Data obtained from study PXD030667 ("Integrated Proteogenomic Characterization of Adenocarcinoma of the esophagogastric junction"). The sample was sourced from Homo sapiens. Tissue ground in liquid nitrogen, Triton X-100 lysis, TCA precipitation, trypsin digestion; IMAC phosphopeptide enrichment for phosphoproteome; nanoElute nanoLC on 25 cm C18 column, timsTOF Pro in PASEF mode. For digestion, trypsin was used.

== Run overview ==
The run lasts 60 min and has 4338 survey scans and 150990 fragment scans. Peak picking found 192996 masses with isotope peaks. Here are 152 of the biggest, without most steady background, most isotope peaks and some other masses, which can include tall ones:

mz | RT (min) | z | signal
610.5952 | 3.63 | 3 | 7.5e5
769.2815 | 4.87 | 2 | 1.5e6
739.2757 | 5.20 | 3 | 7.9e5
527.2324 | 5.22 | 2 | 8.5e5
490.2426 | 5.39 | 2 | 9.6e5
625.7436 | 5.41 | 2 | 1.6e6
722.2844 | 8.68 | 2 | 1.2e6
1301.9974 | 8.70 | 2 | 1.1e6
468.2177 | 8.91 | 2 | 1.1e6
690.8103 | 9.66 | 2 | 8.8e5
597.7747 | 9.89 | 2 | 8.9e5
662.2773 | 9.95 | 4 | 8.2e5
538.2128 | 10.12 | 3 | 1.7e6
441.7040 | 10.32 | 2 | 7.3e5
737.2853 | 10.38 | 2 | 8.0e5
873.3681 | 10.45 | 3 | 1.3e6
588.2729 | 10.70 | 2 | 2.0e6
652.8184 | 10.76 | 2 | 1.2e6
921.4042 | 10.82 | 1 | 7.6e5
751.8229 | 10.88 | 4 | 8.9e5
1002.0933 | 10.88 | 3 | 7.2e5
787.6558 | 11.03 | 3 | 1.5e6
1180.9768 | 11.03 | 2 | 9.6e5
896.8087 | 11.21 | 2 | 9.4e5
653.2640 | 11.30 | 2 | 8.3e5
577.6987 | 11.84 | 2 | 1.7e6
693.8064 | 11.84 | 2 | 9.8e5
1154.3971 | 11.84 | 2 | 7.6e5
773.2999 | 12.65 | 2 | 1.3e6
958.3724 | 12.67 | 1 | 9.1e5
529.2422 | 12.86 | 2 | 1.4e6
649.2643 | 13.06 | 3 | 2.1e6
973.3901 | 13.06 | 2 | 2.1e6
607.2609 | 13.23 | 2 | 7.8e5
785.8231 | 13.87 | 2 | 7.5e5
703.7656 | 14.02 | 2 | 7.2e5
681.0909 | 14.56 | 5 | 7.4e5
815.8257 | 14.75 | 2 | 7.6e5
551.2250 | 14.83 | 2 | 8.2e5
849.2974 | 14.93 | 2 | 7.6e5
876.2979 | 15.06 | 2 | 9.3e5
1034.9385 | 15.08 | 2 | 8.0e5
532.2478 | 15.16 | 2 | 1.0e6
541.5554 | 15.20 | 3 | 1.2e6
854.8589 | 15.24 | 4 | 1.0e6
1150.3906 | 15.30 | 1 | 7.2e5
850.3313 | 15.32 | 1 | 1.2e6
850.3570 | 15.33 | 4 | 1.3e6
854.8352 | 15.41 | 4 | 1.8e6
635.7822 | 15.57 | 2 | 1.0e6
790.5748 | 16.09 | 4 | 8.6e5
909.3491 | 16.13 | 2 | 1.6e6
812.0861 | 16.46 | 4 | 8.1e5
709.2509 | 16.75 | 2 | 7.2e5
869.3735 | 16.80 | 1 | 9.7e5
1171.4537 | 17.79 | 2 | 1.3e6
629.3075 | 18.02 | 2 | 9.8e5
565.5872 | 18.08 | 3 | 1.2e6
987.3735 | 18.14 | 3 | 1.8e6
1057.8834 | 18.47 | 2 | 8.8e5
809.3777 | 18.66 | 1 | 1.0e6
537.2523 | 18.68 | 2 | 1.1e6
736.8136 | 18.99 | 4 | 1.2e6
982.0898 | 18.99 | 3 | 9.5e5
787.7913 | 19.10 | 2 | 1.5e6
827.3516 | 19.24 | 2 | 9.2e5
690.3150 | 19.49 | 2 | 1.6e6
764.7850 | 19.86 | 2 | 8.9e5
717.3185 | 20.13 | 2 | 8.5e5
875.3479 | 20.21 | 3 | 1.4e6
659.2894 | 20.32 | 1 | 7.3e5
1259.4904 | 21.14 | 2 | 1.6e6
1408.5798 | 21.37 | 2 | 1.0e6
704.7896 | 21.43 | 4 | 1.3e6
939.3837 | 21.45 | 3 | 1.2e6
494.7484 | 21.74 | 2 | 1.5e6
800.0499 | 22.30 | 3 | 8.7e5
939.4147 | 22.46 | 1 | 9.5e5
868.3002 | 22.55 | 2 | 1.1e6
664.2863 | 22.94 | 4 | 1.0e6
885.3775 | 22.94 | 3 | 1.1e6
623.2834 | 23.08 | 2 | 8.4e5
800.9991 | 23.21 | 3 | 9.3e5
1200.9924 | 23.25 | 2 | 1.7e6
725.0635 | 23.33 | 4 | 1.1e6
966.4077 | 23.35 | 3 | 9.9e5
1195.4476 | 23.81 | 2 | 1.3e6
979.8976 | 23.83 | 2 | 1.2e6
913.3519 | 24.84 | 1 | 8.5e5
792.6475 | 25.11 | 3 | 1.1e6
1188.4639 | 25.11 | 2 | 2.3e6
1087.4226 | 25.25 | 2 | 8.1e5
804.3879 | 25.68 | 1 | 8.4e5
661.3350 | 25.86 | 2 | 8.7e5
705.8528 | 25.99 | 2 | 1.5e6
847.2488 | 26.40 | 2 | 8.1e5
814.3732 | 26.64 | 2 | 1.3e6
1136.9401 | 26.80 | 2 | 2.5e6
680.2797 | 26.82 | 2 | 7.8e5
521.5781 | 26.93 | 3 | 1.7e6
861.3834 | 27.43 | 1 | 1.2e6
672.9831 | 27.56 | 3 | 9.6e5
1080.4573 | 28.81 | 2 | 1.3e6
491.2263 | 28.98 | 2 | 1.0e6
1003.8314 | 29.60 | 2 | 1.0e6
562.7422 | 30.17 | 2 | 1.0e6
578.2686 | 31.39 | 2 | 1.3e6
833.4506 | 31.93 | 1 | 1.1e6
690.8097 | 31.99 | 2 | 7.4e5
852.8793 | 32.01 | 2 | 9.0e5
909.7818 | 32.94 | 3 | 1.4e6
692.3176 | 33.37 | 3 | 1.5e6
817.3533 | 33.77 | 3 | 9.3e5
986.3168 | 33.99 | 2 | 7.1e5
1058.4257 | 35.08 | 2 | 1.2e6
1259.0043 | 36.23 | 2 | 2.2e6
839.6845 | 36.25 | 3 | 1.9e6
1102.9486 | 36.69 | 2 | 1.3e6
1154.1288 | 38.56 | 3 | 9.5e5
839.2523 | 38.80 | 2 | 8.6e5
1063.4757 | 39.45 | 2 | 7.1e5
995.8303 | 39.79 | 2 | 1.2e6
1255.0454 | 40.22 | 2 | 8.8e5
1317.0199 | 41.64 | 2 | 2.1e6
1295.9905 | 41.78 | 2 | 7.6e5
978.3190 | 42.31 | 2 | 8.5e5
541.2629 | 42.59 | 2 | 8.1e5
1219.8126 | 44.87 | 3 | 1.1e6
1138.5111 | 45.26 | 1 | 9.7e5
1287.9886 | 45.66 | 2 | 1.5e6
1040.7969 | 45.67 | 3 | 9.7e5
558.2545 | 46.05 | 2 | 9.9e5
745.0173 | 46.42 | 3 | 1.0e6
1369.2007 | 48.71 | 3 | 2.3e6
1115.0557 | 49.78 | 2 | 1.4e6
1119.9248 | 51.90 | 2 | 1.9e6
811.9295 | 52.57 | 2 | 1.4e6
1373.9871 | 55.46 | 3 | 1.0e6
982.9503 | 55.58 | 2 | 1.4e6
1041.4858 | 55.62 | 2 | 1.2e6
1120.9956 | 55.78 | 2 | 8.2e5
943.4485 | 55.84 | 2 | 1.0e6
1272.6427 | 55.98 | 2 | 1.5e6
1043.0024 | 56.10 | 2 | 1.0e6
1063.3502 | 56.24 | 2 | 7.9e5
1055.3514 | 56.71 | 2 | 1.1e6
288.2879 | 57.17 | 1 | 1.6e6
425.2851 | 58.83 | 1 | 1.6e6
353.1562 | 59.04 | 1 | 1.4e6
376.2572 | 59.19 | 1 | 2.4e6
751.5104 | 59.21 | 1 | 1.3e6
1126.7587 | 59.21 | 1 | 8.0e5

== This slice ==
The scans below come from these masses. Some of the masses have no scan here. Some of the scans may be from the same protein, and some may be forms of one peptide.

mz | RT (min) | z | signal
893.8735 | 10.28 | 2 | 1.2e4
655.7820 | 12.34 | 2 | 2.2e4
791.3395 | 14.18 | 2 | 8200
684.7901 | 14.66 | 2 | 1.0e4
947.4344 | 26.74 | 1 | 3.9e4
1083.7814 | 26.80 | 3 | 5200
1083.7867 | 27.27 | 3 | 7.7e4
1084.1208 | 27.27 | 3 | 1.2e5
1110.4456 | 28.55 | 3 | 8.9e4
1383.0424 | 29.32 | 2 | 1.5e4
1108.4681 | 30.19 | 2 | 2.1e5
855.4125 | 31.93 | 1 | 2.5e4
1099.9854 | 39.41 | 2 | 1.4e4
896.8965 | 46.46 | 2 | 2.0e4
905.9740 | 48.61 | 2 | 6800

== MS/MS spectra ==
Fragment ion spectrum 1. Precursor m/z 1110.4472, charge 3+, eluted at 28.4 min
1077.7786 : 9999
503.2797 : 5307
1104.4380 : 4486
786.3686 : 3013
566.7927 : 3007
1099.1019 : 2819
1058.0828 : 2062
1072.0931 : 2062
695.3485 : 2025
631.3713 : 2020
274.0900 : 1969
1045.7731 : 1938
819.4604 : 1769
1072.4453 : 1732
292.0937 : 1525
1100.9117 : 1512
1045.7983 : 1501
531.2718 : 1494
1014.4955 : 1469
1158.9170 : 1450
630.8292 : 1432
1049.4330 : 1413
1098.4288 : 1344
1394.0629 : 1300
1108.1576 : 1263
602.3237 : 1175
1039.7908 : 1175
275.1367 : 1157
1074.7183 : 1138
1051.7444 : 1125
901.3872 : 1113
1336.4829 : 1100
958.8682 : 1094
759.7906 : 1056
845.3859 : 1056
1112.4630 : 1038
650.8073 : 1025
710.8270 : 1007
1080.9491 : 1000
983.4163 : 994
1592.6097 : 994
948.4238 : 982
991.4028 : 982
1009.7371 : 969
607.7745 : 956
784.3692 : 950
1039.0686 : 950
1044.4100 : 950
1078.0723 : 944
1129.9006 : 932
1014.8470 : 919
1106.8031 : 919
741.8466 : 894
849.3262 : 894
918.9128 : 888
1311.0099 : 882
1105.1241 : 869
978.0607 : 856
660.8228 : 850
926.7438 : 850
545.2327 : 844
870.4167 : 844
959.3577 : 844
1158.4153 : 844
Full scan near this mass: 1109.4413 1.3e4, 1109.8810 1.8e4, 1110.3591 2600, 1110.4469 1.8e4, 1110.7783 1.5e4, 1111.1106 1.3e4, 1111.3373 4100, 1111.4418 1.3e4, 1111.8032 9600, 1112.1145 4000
Assigned peaks:
y5 503.2797
y6 631.3713
y8 819.4604
y10²⁺ 531.2718
y11²⁺ 566.7927
y12²⁺ 602.3237
y13²⁺ 630.8292
y14²⁺ 695.3485
y20²⁺ 1100.9117
y21²⁺ 1158.4153
y24²⁺ 1336.4829
b7 545.2327
b9 786.3686
b10 901.3872
b11 1014.4955
b12-NH3 1112.4630
prec-H3PO4³⁺ 1077.7786
prec-H2O³⁺ 1104.4380
y21²⁺ M+1 1158.9170
Top candidate: GTGSGGQLQDLDC[+57.0215]SS[+79.9663]S[+79.9663]DDEGAAQNSTKPSATK
Confidence: 30%
Close rivals: GTGSGGQLQDLDC[+57.0215]S[+79.9663]SS[+79.9663]DDEGAAQNSTKPSATK (confidence 30%); GTGSGGQLQDLDC[+57.0215]S[+79.9663]S[+79.9663]SDDEGAAQNSTKPSATK (confidence 30%)
Same sequence; the site is what is uncertain.
Protein: Signal recognition particle receptor subunit alpha (SRPRA, P08240)

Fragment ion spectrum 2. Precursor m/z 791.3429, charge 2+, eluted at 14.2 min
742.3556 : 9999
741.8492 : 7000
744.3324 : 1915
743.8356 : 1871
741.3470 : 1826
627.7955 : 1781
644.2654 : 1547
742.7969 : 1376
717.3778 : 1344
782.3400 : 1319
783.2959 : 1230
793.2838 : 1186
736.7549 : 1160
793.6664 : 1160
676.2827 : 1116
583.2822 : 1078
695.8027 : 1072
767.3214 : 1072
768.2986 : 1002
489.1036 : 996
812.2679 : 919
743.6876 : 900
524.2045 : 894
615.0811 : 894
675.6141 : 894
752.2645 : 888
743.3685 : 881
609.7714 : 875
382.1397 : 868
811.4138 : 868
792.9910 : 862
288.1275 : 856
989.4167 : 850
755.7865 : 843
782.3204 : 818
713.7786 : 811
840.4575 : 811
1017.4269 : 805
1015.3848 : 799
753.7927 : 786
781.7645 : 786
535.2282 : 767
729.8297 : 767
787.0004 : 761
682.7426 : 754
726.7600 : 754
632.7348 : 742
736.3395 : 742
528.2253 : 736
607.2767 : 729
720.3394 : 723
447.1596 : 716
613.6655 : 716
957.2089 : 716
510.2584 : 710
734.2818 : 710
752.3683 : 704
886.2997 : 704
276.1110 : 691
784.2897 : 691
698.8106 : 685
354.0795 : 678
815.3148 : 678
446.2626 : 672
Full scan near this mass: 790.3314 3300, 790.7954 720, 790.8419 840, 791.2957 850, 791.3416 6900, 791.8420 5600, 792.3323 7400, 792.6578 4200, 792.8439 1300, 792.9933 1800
Assigned peaks:
y4 446.2626
y7 717.3778
b6 583.2822
y13-NH3²⁺ 695.8027
b8-H3PO4 767.3214
prec-H3PO4²⁺ 742.3556
prec-H2O²⁺ 782.3400
Top candidate: SSHTAVS[+79.9663]DPSSTPTK
Confidence: 45%
Close rivals: S[+79.9663]SHTAVSDPSSTPTK (confidence 10%)
Same sequence; the site is what is uncertain.
Protein: Circadian locomoter output cycles protein kaput (CLOCK, O15516), if the peptide is right

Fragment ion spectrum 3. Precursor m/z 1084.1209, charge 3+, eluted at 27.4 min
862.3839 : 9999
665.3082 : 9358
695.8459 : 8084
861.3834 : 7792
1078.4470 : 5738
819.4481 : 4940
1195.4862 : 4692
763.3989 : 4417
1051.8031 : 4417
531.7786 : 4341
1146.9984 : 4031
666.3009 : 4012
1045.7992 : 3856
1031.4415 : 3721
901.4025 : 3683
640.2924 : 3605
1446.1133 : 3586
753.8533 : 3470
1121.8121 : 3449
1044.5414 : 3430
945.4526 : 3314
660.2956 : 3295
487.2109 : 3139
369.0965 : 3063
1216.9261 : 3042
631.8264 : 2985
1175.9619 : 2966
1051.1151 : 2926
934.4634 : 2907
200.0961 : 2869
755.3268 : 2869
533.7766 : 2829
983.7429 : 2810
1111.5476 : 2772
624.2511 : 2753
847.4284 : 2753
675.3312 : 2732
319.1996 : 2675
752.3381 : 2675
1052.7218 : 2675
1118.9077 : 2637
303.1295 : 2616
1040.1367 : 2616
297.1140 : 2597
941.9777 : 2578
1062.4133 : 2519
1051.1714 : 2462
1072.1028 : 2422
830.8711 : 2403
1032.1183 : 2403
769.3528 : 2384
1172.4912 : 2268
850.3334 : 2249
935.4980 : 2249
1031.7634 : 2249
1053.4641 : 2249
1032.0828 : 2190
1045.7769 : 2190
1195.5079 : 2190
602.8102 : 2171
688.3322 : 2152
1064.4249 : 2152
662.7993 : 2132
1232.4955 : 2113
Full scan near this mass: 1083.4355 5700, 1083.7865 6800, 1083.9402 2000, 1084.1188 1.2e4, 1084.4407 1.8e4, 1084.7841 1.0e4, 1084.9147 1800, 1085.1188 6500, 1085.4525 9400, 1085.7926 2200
Assigned peaks:
y3 319.1996
y8 819.4481
y23²⁺ 1232.4955
b4 303.1295
b10 901.4025
y10-NH3 1044.5414
b9-NH3 769.3528
prec-H3PO4³⁺ 1051.1151
Top candidate: GTGSGGQLQDLDC[+57.0215]SSS[+79.9663]DDEGAAQNSTKPSATK selected as M+1
Confidence: 15%
Close rivals: GTGSGGQLQDLDC[+57.0215]SS[+79.9663]SDDEGAAQNSTKPSATK selected as M+1 (confidence 15%); GTGSGGQLQDLDC[+57.0215]S[+79.9663]SSDDEGAAQNSTKPSATK selected as M+1 (confidence 15%); GTGSGGQLQDLDC[+57.0215]SSSDDEGAAQNSTKPS[+79.9663]ATK selected as M+1 (confidence 5%)
Same sequence; the site is what is uncertain.
Protein: Signal recognition particle receptor subunit alpha (SRPRA, P08240), if the peptide is right

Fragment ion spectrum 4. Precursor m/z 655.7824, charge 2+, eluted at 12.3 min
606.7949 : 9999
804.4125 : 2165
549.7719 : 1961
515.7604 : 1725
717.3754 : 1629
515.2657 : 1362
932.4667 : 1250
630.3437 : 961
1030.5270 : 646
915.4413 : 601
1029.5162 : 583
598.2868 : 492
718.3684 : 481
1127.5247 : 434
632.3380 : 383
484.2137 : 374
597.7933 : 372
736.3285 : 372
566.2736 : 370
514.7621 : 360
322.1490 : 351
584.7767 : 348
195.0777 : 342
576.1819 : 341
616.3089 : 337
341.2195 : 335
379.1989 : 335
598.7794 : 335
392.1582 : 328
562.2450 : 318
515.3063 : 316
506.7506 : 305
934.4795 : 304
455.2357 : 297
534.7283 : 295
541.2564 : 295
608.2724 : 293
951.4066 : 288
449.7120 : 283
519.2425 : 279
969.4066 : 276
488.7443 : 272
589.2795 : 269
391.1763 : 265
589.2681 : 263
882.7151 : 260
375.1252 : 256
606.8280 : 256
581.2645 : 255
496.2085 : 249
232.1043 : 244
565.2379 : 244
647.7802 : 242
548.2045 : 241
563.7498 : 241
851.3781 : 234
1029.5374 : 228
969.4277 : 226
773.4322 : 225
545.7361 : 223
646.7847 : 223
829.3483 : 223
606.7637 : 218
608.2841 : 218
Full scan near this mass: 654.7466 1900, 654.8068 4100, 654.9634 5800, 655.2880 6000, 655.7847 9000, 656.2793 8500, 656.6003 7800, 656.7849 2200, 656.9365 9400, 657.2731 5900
Assigned peaks:
y6 630.3437
y7 717.3754
y8 804.4125
y9 932.4667
y10 1029.5162
y10²⁺ 515.2657
y9-NH3 915.4413
y10-NH3²⁺ 506.7506
y11-H3PO4²⁺ 549.7719
b5-H3PO4 496.2085
b5-H2O 576.1819
b10-H3PO4 969.4277
prec-H3PO4²⁺ 606.7949
prec-H2O²⁺ 646.7847
y10 M+1 1030.5270
Top candidate: NS[+79.9663]PQSSPTSTPK
Confidence: 99%
Protein: Influenza virus NS1A-binding protein (IVNS1ABP, Q9Y6Y0)

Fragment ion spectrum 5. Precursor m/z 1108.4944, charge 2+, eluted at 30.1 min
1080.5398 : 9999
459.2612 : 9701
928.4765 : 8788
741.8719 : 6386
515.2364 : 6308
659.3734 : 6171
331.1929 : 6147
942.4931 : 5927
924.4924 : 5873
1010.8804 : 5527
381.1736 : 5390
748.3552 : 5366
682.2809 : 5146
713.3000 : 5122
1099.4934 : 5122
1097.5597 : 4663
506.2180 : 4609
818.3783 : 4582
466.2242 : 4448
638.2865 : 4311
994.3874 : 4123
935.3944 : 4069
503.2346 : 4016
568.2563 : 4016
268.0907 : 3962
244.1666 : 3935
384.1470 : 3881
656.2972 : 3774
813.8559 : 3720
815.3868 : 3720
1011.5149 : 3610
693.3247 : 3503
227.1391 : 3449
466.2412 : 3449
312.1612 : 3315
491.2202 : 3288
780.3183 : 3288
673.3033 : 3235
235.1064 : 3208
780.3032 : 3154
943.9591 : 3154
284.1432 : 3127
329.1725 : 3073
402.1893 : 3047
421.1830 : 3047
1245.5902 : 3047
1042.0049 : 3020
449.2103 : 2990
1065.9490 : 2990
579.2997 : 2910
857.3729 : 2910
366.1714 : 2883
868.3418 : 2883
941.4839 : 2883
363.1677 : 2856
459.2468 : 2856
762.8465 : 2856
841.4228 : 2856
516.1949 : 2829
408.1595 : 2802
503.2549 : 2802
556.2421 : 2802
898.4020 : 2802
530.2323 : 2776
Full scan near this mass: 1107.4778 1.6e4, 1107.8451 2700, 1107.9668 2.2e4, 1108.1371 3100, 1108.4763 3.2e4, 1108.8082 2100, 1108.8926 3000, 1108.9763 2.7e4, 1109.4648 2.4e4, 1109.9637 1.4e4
Assigned peaks:
y2 244.1666
y3 331.1929
y4 459.2612
y6 659.3734
y15²⁺ 813.8559
y16²⁺ 857.3729
b5 503.2549
b8 748.3552
y2-NH3 227.1391
y9-NH3 924.4924
y11-H3PO4 1097.5597
y18-H2O²⁺ 935.3944
b3-NH3 312.1612
b7-H2O 673.3033
prec-H2O²⁺ 1099.4934
Top candidate: QISSSSTGC[+57.0215]LSS[+79.9663]PNATVQSPK
Confidence: 70%
Close rivals: QISSSSTGC[+57.0215]LS[+79.9663]SPNATVQSPK (confidence 20%)
Same sequence; the site is what is uncertain.
Protein: Influenza virus NS1A-binding protein (IVNS1ABP, Q9Y6Y0)

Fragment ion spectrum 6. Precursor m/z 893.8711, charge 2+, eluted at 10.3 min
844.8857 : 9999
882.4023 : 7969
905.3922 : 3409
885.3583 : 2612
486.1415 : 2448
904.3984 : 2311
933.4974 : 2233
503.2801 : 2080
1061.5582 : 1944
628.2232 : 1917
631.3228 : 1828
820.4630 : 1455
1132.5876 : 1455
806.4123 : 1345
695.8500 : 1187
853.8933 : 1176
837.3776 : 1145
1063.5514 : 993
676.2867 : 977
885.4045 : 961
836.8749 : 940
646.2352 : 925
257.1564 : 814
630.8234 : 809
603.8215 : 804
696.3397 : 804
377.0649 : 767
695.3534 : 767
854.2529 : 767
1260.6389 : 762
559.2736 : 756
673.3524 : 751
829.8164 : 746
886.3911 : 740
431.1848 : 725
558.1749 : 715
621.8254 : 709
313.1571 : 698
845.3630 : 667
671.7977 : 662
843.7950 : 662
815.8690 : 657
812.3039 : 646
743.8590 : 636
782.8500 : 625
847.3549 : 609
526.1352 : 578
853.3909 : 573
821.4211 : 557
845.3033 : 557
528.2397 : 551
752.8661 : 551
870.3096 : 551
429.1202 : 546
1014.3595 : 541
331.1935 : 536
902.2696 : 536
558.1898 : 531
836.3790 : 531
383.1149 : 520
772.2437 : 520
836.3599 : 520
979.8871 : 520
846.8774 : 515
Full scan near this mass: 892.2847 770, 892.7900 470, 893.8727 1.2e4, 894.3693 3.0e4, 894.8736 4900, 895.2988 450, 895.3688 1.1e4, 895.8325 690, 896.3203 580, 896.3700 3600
Assigned peaks:
y5 503.2801
y9 933.4974
y10 1061.5582
y11 1132.5876
y13 1260.6389
y13²⁺ 630.8234
y14²⁺ 695.3534
y15²⁺ 752.8661
b8 854.2529
y13-H2O²⁺ 621.8254
y15-H2O²⁺ 743.8590
b4-H3PO4 429.1202
b5-H3PO4 486.1415
b7-H3PO4 628.2232
b9-H3PO4 870.3096
b16-NH3²⁺ 812.3039
prec-H3PO4²⁺ 844.8857
prec-NH3²⁺ 885.3583
internal QNST 431.1848
y14²⁺ M+1 695.8500
Top candidate: S[+79.9663]DDEGAAQNSTKPSATK
Confidence: 99%
Protein: Signal recognition particle receptor subunit alpha (SRPRA, P08240)

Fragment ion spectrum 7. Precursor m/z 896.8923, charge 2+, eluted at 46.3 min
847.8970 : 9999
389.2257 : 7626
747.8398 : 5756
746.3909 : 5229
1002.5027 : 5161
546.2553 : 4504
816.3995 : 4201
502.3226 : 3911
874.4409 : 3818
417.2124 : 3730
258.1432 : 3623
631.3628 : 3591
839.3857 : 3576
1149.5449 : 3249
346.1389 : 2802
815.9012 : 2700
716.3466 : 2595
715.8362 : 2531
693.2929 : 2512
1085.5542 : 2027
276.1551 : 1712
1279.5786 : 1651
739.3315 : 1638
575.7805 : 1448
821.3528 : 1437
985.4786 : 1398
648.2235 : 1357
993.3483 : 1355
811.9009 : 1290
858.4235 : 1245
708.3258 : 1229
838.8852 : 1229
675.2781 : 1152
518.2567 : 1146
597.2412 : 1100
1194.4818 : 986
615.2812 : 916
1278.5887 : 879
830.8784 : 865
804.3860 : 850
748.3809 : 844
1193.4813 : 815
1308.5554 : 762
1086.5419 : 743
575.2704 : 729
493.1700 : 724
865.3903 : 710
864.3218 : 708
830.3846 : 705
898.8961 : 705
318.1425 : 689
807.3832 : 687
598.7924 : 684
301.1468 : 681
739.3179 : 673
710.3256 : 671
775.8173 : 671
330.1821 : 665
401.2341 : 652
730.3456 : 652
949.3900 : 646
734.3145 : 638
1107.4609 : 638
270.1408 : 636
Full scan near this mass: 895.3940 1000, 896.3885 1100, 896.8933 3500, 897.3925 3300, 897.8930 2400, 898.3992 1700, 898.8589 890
Assigned peaks:
y2 276.1551
y4 502.3226
y5 631.3628
y6 746.3909
y7 874.4409
y8 1002.5027
y9 1149.5449
y9²⁺ 575.2704
y10 1278.5887
y2-H2O 258.1432
y8-NH3 985.4786
y12-H3PO4²⁺ 747.8398
y13-H3PO4²⁺ 804.3860
b3-H3PO4 270.1408
b4-H3PO4 417.2124
b5-H3PO4 546.2553
b6-H3PO4 693.2929
b7-H3PO4 821.3528
b10-H3PO4 1193.4813
prec-H3PO4²⁺ 847.8970
b10-H3PO4 M+1 1194.4818
Top candidate: SLS[+79.9663]FEM[+15.9949]QQDELIEK
Confidence: 90%
Close rivals: S[+79.9663]LSFEM[+15.9949]QQDELIEK (confidence 5%)
Same sequence; the site is what is uncertain.
Protein: Influenza virus NS1A-binding protein (IVNS1ABP, Q9Y6Y0)

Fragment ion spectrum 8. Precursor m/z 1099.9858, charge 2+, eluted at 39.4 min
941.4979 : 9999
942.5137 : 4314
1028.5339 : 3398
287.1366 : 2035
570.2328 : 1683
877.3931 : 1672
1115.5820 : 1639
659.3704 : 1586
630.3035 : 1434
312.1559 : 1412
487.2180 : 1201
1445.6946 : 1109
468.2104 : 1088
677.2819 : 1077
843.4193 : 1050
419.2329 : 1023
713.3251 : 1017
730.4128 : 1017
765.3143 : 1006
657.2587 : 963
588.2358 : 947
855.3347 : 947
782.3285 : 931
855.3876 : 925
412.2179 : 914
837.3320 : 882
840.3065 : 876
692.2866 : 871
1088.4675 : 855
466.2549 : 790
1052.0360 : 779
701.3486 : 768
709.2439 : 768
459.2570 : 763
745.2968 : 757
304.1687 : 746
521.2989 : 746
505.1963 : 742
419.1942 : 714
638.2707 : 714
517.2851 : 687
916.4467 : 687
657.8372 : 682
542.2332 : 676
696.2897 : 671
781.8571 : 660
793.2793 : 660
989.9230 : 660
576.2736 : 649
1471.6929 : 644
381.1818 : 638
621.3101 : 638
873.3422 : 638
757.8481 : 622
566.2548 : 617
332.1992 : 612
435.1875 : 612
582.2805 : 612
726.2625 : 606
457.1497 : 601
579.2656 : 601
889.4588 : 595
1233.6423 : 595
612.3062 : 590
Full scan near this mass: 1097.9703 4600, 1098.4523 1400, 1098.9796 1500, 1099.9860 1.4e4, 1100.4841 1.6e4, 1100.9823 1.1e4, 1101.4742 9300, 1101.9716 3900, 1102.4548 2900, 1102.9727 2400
Assigned peaks:
y4 459.2570
y6 659.3704
y7 730.4128
y9 941.4979
y10 1028.5339
y11 1115.5820
y14 1445.6946
b3 312.1559
b4-H3PO4 381.1818
b5-H3PO4 468.2104
b8-H2O 793.2793
b9-H3PO4 873.3422
internal NAT 287.1366
internal VQSP 412.2179
Top candidate: [-17.0265]-QISS[+79.9663]SSTGC[+57.0215]LSSPNATVQSPK
Confidence: 55%
Close rivals: [-17.0265]-QISSS[+79.9663]STGC[+57.0215]LSSPNATVQSPK (confidence 20%); [-17.0265]-QISSSS[+79.9663]TGC[+57.0215]LSSPNATVQSPK (confidence 10%); [-17.0265]-QISSSST[+79.9663]GC[+57.0215]LSSPNATVQSPK (confidence 5%)
Same sequence; the site is what is uncertain.
Protein: Influenza virus NS1A-binding protein (IVNS1ABP, Q9Y6Y0)

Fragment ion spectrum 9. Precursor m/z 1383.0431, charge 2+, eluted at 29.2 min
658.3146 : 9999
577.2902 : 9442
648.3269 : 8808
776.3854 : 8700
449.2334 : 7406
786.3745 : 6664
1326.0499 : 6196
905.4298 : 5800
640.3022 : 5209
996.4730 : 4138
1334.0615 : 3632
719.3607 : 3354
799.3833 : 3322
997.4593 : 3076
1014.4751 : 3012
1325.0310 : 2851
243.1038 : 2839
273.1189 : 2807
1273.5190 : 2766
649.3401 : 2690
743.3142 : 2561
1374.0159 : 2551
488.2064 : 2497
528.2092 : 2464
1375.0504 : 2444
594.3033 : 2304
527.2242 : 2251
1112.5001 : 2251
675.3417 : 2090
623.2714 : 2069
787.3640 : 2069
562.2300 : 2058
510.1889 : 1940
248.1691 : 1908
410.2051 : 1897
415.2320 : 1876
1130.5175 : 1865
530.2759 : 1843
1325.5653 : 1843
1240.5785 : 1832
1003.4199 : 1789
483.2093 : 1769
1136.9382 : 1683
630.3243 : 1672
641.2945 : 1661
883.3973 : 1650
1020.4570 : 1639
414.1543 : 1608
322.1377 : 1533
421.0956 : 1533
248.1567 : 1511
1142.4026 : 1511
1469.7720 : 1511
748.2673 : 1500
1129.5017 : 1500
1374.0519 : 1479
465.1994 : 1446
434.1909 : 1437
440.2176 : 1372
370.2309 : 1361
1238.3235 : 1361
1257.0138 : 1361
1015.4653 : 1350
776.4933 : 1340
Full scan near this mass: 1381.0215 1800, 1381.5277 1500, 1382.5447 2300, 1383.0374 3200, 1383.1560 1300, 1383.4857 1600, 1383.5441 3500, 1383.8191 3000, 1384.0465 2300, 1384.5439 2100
Assigned peaks:
y2 248.1567
y4 449.2334
y5 577.2902
y6 648.3269
y7 719.3607
y8 776.3854
y9 905.4298
y10 1020.4570
b8 658.3146
b9 786.3745
b11 1014.4751
b12 1129.5017
y6-H2O 630.3243
y10-NH3 1003.4199
b7-H2O 527.2242
b7-NH3 528.2092
b8-H2O 640.3022
b8-NH3 641.2945
b10-H2O 883.3973
b11-H2O 996.4730
b11-NH3 997.4593
b12-NH3 1112.5001
prec-H3PO4²⁺ 1334.0615
prec-H2O²⁺ 1374.0519
Top candidate: GTGSGGQLQDLDC[+57.0215]SSS[+79.9663]DDEGAAQNSTK
Confidence: 35%
Close rivals: GTGSGGQLQDLDC[+57.0215]SS[+79.9663]SDDEGAAQNSTK (confidence 35%); GTGSGGQLQDLDC[+57.0215]S[+79.9663]SSDDEGAAQNSTK (confidence 20%)
Same sequence; the site is what is uncertain.
Protein: Signal recognition particle receptor subunit alpha (SRPRA, P08240)

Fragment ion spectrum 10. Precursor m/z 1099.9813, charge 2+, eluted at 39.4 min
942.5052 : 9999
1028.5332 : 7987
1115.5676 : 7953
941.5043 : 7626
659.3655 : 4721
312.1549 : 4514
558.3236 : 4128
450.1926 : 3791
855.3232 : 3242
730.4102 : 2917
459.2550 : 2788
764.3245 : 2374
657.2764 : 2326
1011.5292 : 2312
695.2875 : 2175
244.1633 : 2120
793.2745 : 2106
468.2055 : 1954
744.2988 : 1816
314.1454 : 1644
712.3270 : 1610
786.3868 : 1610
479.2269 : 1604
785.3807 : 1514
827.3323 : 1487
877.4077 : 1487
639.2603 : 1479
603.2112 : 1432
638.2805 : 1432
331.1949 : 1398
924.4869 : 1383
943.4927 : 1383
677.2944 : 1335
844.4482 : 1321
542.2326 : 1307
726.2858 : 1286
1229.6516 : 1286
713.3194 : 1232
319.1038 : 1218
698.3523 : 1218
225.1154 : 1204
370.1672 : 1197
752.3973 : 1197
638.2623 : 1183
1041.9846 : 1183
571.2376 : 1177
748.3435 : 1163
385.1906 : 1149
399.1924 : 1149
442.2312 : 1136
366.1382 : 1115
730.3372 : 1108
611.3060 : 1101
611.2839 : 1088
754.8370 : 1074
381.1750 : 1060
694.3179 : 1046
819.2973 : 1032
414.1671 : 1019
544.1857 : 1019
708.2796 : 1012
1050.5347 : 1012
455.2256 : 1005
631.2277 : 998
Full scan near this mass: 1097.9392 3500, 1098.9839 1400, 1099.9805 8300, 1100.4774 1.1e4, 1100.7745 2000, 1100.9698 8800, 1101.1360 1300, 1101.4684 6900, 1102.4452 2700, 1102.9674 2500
Assigned peaks:
y2 244.1633
y3 331.1949
y4 459.2550
y5 558.3236
y6 659.3655
y7 730.4102
y8 844.4482
y9 941.5043
y10 1028.5332
y11 1115.5676
b3 312.1549
b4 399.1924
y4-NH3 442.2312
y9-NH3 924.4869
b4-H2O 381.1750
b5-H3PO4 468.2055
b8-H3PO4 713.3194
b8-H2O 793.2745
internal TGC[+57.0215] 319.1038
Top candidate: [-17.0265]-QISSS[+79.9663]STGC[+57.0215]LSSPNATVQSPK
Confidence: 40%
Close rivals: [-17.0265]-QISSSS[+79.9663]TGC[+57.0215]LSSPNATVQSPK (confidence 25%); [-17.0265]-QISSSST[+79.9663]GC[+57.0215]LSSPNATVQSPK (confidence 20%); [-17.0265]-QISS[+79.9663]SSTGC[+57.0215]LSSPNATVQSPK (confidence 15%)
Same sequence; the site is what is uncertain.
Protein: Influenza virus NS1A-binding protein (IVNS1ABP, Q9Y6Y0)

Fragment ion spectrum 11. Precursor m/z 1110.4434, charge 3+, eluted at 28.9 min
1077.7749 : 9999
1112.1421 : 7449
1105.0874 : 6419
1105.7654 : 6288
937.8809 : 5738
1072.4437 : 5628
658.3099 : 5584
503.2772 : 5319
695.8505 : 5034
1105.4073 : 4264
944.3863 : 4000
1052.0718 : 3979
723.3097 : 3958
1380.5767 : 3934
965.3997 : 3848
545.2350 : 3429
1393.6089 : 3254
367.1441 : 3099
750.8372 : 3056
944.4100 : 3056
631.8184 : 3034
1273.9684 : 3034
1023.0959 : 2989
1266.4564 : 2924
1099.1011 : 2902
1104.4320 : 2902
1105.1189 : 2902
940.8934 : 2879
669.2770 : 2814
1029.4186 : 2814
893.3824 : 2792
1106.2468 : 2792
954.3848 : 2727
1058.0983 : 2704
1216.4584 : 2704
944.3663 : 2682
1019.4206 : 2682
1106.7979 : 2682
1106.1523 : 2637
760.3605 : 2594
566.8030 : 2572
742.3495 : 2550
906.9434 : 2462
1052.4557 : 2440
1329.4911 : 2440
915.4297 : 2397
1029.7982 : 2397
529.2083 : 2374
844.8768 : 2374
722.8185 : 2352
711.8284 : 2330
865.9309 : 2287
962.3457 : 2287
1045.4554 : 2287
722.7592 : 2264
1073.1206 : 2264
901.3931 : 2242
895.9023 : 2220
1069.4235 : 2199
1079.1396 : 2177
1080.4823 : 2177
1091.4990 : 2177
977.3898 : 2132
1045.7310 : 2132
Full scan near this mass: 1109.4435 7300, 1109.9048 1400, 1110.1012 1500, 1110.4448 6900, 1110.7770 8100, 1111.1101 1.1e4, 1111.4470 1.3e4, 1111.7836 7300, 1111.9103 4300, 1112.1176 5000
Assigned peaks:
y5 503.2772
b8 658.3099
b10 901.3931
y8-NH3 962.3457
prec-H3PO4³⁺ 1077.7749
prec-H2O³⁺ 1104.4320
Top candidate: GTGSGGQLQDLDC[+57.0215]SSSDDEGAAQNS[+79.9663]T[+79.9663]KPSATK
Confidence: 15%
Close rivals: GTGSGGQLQDLDC[+57.0215]SS[+79.9663]SDDEGAAQNS[+79.9663]TKPSATK (confidence 10%); GTGSGGQLQDLDC[+57.0215]S[+79.9663]SSDDEGAAQNS[+79.9663]TKPSATK (confidence 5%); GTGSGGQLQDLDC[+57.0215]SSS[+79.9663]DDEGAAQNS[+79.9663]TKPSATK (confidence 5%)
Same sequence; the site is what is uncertain.
Protein: Signal recognition particle receptor subunit alpha (SRPRA, P08240), if the peptide is right

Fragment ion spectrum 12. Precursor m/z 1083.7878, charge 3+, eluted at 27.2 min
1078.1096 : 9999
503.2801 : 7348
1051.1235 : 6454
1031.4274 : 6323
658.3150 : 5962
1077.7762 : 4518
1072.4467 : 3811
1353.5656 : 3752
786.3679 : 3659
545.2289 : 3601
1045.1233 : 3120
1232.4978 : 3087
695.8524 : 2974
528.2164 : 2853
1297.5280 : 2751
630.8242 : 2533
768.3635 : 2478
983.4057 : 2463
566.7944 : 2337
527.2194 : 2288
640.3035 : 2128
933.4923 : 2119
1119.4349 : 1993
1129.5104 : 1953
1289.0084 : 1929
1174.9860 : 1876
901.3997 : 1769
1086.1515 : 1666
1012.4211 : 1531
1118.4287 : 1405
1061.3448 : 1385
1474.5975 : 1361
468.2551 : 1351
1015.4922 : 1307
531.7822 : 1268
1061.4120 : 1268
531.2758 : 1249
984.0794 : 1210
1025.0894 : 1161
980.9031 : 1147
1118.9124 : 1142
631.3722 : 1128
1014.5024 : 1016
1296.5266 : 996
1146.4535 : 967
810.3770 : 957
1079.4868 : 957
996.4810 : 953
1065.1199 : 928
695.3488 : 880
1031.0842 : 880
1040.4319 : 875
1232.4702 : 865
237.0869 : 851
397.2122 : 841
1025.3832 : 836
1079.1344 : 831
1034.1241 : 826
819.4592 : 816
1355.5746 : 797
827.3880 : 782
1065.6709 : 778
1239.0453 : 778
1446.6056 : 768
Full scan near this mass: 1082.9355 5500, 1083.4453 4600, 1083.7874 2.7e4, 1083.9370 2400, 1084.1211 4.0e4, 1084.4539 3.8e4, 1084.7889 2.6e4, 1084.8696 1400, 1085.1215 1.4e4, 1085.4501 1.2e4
Assigned peaks:
y5 503.2801
y6 631.3722
y8 819.4592
y9 933.4923
y10²⁺ 531.2758
y11²⁺ 566.7944
y13²⁺ 630.8242
y14²⁺ 695.3488
y16²⁺ 810.3770
y19²⁺ 980.9031
y21²⁺ 1118.4287
y22²⁺ 1174.9860
y23²⁺ 1232.4978
y24²⁺ 1296.5266
b7 545.2289
b8 658.3150
b9 786.3679
b10 901.3997
b11 1014.5024
b12 1129.5104
b7-H2O 527.2194
b8-H2O 640.3035
b9-H2O 768.3635
b11-H2O 996.4810
b15-NH3 1446.6056
prec-H3PO4³⁺ 1051.1235
prec-H2O³⁺ 1077.7762
prec-NH3³⁺ 1078.1096
y10²⁺ M+1 531.7822
Top candidate: GTGSGGQLQDLDC[+57.0215]SSS[+79.9663]DDEGAAQNSTKPSATK
Confidence: 35%
Close rivals: GTGSGGQLQDLDC[+57.0215]S[+79.9663]SSDDEGAAQNSTKPSATK (confidence 30%); GTGSGGQLQDLDC[+57.0215]SS[+79.9663]SDDEGAAQNSTKPSATK (confidence 30%)
Same sequence; the site is what is uncertain.
Protein: Signal recognition particle receptor subunit alpha (SRPRA, P08240)

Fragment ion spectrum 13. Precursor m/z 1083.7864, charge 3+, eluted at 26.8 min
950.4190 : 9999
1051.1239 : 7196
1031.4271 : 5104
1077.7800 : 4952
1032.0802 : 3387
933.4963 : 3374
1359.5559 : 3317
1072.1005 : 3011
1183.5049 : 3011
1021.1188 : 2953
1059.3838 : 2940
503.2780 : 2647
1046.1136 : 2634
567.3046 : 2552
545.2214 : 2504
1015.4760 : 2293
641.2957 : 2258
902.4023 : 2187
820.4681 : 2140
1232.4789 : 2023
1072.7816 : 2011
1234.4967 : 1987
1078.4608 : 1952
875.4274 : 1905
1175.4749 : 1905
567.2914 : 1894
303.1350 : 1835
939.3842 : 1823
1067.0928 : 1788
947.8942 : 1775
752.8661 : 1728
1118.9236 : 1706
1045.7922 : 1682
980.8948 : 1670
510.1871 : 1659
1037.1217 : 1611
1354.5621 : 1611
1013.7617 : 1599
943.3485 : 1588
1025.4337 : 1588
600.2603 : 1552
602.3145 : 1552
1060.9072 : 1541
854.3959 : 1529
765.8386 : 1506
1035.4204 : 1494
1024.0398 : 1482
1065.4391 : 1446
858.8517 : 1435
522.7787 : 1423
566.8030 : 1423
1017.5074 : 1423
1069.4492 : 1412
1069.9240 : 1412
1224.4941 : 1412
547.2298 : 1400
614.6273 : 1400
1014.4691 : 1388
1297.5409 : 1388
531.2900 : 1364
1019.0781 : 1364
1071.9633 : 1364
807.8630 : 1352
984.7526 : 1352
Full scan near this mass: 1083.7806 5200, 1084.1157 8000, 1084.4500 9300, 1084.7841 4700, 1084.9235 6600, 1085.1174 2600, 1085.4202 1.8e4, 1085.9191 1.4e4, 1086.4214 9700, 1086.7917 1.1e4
Assigned peaks:
y5 503.2780
y9 933.4963
y10²⁺ 531.2900
y11²⁺ 566.8030
y12²⁺ 602.3145
y15²⁺ 752.8661
y19²⁺ 980.8948
y20²⁺ 1060.9072
y23²⁺ 1232.4789
b4 303.1350
b7 545.2214
b11 1014.4691
y10-NH3²⁺ 522.7787
y21-H3PO4²⁺ 1069.4492
y23-H3PO4²⁺ 1183.5049
b8-NH3 641.2957
b14-NH3 1359.5559
prec-H3PO4³⁺ 1051.1239
prec-H2O³⁺ 1077.7800
Top candidate: GTGSGGQLQDLDC[+57.0215]SS[+79.9663]SDDEGAAQNSTKPSATK
Confidence: 25%
Close rivals: GTGSGGQLQDLDC[+57.0215]SSS[+79.9663]DDEGAAQNSTKPSATK (confidence 25%); GTGSGGQLQDLDC[+57.0215]S[+79.9663]SSDDEGAAQNSTKPSATK (confidence 25%); GTGSGGQLQDLDC[+57.0215]SSSDDEGAAQNS[+79.9663]TKPSATK (confidence 10%)
Same sequence; the site is what is uncertain.
Protein: Signal recognition particle receptor subunit alpha (SRPRA, P08240)

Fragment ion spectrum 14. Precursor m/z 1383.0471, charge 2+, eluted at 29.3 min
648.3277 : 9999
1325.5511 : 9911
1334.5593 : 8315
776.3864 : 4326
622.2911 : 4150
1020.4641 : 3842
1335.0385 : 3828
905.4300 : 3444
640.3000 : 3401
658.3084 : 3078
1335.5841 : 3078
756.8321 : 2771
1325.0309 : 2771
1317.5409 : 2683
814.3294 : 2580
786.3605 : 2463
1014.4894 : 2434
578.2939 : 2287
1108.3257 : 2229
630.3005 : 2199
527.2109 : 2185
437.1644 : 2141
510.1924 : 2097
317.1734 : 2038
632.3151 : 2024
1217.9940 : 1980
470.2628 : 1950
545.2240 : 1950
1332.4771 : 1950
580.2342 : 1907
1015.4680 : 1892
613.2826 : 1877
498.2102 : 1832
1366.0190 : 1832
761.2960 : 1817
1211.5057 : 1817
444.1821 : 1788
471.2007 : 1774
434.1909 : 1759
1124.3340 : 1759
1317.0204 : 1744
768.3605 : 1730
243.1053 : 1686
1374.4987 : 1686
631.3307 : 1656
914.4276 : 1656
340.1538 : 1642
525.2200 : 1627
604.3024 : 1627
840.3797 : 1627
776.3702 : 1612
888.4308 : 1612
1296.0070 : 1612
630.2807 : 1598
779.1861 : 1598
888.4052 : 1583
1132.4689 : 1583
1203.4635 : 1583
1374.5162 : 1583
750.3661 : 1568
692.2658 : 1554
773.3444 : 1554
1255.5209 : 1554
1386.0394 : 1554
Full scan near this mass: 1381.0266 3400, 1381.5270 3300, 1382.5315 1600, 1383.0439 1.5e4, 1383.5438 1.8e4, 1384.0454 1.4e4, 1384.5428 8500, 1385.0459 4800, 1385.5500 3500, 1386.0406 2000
Assigned peaks:
y6 648.3277
y8 776.3864
y9 905.4300
y10 1020.4641
y22²⁺ 1203.4635
b7 545.2240
b8 658.3084
b9 786.3605
b11 1014.4894
y9-NH3 888.4052
b7-H2O 527.2109
b8-H2O 640.3000
b9-H2O 768.3605
prec-NH3²⁺ 1374.5162
internal GGQ 243.1053
Top candidate: GTGSGGQLQDLDC[+57.0215]SS[+79.9663]SDDEGAAQNSTK
Confidence: 40%
Close rivals: GTGSGGQLQDLDC[+57.0215]S[+79.9663]SSDDEGAAQNSTK (confidence 25%); GTGSGGQLQDLDC[+57.0215]SSS[+79.9663]DDEGAAQNSTK (confidence 25%)
Same sequence; the site is what is uncertain.
Protein: Signal recognition particle receptor subunit alpha (SRPRA, P08240)

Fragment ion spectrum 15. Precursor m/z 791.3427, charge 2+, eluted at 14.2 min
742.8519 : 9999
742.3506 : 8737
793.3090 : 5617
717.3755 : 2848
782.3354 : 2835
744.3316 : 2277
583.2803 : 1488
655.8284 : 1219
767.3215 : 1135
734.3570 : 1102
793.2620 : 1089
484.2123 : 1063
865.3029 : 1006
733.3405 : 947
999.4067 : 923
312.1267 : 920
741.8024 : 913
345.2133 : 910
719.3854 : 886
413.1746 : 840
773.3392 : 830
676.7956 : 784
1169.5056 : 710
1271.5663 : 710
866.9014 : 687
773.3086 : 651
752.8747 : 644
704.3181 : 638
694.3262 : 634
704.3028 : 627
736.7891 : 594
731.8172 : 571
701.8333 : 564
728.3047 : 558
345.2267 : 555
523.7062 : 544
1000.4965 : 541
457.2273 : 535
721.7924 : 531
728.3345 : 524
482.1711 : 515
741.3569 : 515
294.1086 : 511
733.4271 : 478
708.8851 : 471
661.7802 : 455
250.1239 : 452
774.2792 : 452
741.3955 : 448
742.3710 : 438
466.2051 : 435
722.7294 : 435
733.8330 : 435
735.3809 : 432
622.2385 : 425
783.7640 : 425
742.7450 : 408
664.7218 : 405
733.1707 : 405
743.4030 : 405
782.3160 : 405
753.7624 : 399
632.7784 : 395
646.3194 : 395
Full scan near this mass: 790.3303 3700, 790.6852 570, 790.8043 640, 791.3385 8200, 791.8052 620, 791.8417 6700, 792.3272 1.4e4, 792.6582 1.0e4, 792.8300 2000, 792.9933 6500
Assigned peaks:
y3 345.2133
y7 717.3755
y9 999.4067
y11 1169.5056
y13²⁺ 704.3181
b3 312.1267
b4 413.1746
b5 484.2123
b6 583.2803
b8 865.3029
y10-H3PO4 1000.4965
b5-H2O 466.2051
b8-H3PO4 767.3215
prec-H3PO4²⁺ 742.3506
prec-H2O²⁺ 782.3354
prec-H3PO4²⁺ M+1 742.8519
Top candidate: SSHTAVS[+79.9663]DPSSTPTK
Confidence: 99%
Protein: Circadian locomoter output cycles protein kaput (CLOCK, O15516)

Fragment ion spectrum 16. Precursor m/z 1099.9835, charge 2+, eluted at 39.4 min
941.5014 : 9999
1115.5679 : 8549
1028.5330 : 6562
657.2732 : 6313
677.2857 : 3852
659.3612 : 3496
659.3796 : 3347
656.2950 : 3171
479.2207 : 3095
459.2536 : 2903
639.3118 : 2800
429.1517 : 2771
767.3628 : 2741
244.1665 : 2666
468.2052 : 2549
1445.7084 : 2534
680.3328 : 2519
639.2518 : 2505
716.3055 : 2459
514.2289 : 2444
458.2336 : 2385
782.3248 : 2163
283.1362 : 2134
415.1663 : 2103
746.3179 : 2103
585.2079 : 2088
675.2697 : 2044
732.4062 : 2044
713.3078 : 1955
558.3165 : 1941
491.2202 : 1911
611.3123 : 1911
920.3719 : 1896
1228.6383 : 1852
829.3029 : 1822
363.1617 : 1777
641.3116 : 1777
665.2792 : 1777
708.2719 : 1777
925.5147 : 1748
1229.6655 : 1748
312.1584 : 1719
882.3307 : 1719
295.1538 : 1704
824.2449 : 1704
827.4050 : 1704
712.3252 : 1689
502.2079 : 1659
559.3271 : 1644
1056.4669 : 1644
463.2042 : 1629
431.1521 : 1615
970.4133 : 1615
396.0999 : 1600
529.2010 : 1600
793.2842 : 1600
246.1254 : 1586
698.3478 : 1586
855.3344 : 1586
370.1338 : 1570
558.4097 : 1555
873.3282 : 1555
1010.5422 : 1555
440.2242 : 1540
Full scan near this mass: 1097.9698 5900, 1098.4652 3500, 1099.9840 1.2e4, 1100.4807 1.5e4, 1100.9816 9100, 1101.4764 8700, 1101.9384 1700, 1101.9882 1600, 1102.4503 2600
Assigned peaks:
y2 244.1665
y4 459.2536
y5 558.3165
y6 659.3796
y9 941.5014
y10 1028.5330
y11 1115.5679
y12 1228.6383
y14 1445.7084
b3 312.1584
y10-H2O 1010.5422
b5-H3PO4 468.2052
b7-H3PO4 656.2950
b8-H3PO4 713.3078
b8-H2O 793.2842
b9-H3PO4 873.3282
internal PNATVQ 611.3123
Top candidate: [-17.0265]-QISS[+79.9663]SSTGC[+57.0215]LSSPNATVQSPK
Confidence: 45%
Close rivals: [-17.0265]-QISSS[+79.9663]STGC[+57.0215]LSSPNATVQSPK (confidence 30%); [-17.0265]-QISSSS[+79.9663]TGC[+57.0215]LSSPNATVQSPK (confidence 10%)
Same sequence; the site is what is uncertain.
Protein: Influenza virus NS1A-binding protein (IVNS1ABP, Q9Y6Y0)

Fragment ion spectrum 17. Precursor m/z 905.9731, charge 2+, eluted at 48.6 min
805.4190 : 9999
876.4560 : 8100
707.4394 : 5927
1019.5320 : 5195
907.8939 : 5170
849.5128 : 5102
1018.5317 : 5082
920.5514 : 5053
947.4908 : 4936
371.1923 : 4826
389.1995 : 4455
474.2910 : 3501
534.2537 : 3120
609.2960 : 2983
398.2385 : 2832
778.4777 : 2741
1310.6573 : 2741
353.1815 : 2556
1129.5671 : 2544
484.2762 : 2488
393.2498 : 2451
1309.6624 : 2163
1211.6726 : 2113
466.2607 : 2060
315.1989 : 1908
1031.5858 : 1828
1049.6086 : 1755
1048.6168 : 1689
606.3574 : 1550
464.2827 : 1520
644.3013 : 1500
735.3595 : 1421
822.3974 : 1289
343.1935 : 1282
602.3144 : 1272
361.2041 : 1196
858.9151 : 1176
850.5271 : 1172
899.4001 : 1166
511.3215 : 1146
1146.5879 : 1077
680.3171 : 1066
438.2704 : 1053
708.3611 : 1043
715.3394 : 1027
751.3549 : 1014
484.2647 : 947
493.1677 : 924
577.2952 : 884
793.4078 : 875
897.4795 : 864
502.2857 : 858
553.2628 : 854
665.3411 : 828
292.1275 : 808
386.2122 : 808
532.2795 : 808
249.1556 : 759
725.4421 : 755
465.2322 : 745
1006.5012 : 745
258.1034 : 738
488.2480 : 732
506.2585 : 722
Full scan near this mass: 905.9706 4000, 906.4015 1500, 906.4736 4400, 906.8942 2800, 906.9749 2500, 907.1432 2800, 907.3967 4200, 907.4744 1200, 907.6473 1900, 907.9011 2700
Assigned peaks:
y3 315.1989
y5 609.2960
y6 708.3611
y7 805.4190
y8 876.4560
y9 947.4908
y10 1018.5317
y11 1146.5879
y12 1309.6624
b4 389.1995
b5 502.2857
b6 665.3411
b7 793.4078
b10 1006.5012
y4-H3PO4 398.2385
y5-H3PO4 511.3215
y7-H3PO4 707.4394
y8-H3PO4 778.4777
y9-H3PO4 849.5128
y10-H3PO4 920.5514
y11-H3PO4 1048.6168
y11-NH3 1129.5671
y12-H3PO4 1211.6726
b4-H2O 371.1923
b5-H2O 484.2762
a4 361.2041
a5 474.2910
internal YQ 292.1275
internal STLY 465.2322
internal TLYQ 506.2585
y10 M+1 1019.5320
y12 M+1 1310.6573
Top candidate: ISSTLYQAAAPVLT[+79.9663]PAK
Confidence: 99%
Protein: Dolichyl-diphosphooligosaccharide--protein glycosyltransferase subunit KCP2 (KRTCAP2, Q8N6L1)

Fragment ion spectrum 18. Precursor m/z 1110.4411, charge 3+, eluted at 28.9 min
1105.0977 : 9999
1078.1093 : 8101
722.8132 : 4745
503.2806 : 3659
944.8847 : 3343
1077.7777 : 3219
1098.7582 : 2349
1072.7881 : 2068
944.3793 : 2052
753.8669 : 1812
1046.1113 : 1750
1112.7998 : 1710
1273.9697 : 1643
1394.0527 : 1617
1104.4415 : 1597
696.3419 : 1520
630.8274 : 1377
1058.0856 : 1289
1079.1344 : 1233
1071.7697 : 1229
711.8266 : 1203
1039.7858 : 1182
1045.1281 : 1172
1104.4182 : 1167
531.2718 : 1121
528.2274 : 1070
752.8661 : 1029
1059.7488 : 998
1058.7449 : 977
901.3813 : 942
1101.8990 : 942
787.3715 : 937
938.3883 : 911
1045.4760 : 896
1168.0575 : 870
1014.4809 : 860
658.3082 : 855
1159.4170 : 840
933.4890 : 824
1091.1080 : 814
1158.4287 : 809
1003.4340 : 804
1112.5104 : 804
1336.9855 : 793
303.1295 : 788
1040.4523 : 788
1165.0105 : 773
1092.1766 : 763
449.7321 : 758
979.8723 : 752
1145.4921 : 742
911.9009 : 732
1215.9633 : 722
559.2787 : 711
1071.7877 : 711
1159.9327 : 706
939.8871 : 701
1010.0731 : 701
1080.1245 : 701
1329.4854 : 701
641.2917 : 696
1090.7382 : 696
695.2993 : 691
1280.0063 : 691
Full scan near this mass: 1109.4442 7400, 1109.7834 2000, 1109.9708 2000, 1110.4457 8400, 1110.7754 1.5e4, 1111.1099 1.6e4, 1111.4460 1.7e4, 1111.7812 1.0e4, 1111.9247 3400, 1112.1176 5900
Assigned peaks:
y5 503.2806
y9 933.4890
y13²⁺ 630.8274
y15²⁺ 752.8661
y21²⁺ 1158.4287
b4 303.1295
b8 658.3082
b11 1014.4809
b8-NH3 641.2917
prec-H3PO4³⁺ 1077.7777
prec-H2O³⁺ 1104.4415
prec-H3PO4³⁺ M+1 1078.1093
Top candidate: GTGSGGQLQDLDC[+57.0215]S[+79.9663]S[+79.9663]SDDEGAAQNSTKPSATK
Confidence: 20%
Close rivals: GTGSGGQLQDLDC[+57.0215]SS[+79.9663]S[+79.9663]DDEGAAQNSTKPSATK (confidence 20%); GTGSGGQLQDLDC[+57.0215]S[+79.9663]SS[+79.9663]DDEGAAQNSTKPSATK (confidence 15%)
Same sequence; the site is what is uncertain.
Protein: Signal recognition particle receptor subunit alpha (SRPRA, P08240), if the peptide is right

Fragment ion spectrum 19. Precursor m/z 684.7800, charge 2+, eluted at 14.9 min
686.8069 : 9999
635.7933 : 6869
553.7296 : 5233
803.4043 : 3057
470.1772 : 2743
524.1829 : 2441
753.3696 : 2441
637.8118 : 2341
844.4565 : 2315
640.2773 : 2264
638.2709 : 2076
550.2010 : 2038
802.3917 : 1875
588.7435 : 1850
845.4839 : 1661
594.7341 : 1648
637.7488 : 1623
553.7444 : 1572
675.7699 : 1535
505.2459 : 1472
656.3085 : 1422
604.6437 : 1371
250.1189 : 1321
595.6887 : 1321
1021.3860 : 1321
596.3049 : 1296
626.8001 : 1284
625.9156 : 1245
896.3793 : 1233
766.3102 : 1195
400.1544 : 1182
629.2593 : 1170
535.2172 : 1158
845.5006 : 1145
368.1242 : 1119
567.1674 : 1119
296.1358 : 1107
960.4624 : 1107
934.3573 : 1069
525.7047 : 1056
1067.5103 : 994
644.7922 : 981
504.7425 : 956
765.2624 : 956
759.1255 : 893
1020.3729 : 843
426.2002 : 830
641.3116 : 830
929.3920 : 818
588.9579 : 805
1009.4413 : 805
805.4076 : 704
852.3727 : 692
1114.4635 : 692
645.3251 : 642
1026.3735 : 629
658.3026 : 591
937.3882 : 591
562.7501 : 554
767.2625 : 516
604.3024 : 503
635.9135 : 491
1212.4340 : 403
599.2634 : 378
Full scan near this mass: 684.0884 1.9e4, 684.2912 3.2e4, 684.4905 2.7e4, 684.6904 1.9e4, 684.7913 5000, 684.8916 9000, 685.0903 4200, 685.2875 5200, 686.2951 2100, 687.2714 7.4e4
Assigned peaks:
y6 604.3024
y8 802.3917
y10²⁺ 553.7296
b3 400.1544
b4 567.1674
b6 765.2624
b9 1020.3729
y10-H3PO4²⁺ 504.7425
b10-H3PO4 1009.4413
prec-H3PO4²⁺ 635.7933
prec-H2O²⁺ 675.7699
Top candidate: FDHS[+79.9663]PTPSASSR
Confidence: 99%
Protein: Circadian locomoter output cycles protein kaput (CLOCK, O15516)

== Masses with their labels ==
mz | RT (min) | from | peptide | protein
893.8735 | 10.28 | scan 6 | S[+79.9663]DDEGAAQNSTKPSATK | SRPRA
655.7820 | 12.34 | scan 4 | NS[+79.9663]PQSSPTSTPK | IVNS1ABP
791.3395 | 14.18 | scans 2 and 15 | SSHTAVS[+79.9663]DPSSTPTK | CLOCK
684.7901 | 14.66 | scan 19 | FDHS[+79.9663]PTPSASSR | CLOCK
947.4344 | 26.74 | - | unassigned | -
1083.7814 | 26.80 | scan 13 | GTGSGGQLQDLDC[+57.0215]SS[+79.9663]SDDEGAAQNSTKPSATK (site uncertain) | SRPRA
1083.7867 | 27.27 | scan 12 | GTGSGGQLQDLDC[+57.0215]SSS[+79.9663]DDEGAAQNSTKPSATK (site uncertain) | SRPRA
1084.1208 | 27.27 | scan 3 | GTGSGGQLQDLDC[+57.0215]SSS[+79.9663]DDEGAAQNSTKPSATK selected as M+1 (only a guess) | SRPRA, if the peptide is right
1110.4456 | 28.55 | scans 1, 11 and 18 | GTGSGGQLQDLDC[+57.0215]SS[+79.9663]S[+79.9663]DDEGAAQNSTKPSATK (site uncertain) | SRPRA
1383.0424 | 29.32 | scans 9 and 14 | GTGSGGQLQDLDC[+57.0215]SS[+79.9663]SDDEGAAQNSTK (site uncertain) | SRPRA
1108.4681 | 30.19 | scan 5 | QISSSSTGC[+57.0215]LSS[+79.9663]PNATVQSPK (site uncertain) | IVNS1ABP
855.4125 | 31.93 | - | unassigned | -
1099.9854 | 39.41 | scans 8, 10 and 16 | [-17.0265]-QISS[+79.9663]SSTGC[+57.0215]LSSPNATVQSPK (site uncertain) | IVNS1ABP
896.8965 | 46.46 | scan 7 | SLS[+79.9663]FEM[+15.9949]QQDELIEK (site uncertain) | IVNS1ABP
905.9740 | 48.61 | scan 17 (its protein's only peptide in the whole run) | ISSTLYQAAAPVLT[+79.9663]PAK | KRTCAP2 (rests on one peptide)

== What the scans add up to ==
- Scans 1, 6, 9, 12, 13 and 14: 3 peptides of Signal recognition particle receptor subunit alpha (SRPRA, P08240). These scans cover residues 283-314 of its 638 residues. Scans 3, 11 and 18 may belong here too.
- Scans 4, 5, 7, 8, 10 and 16: 3 peptides of Influenza virus NS1A-binding protein (IVNS1ABP, Q9Y6Y0). These scans cover residues 266-286, 321-332 and 336-349 of its 642 residues.
- Scans 15 and 19: 2 peptides of Circadian locomoter output cycles protein kaput (CLOCK, O15516). These scans cover residues 424-435 and 440-454 of its 846 residues. Scan 2 may belong here too.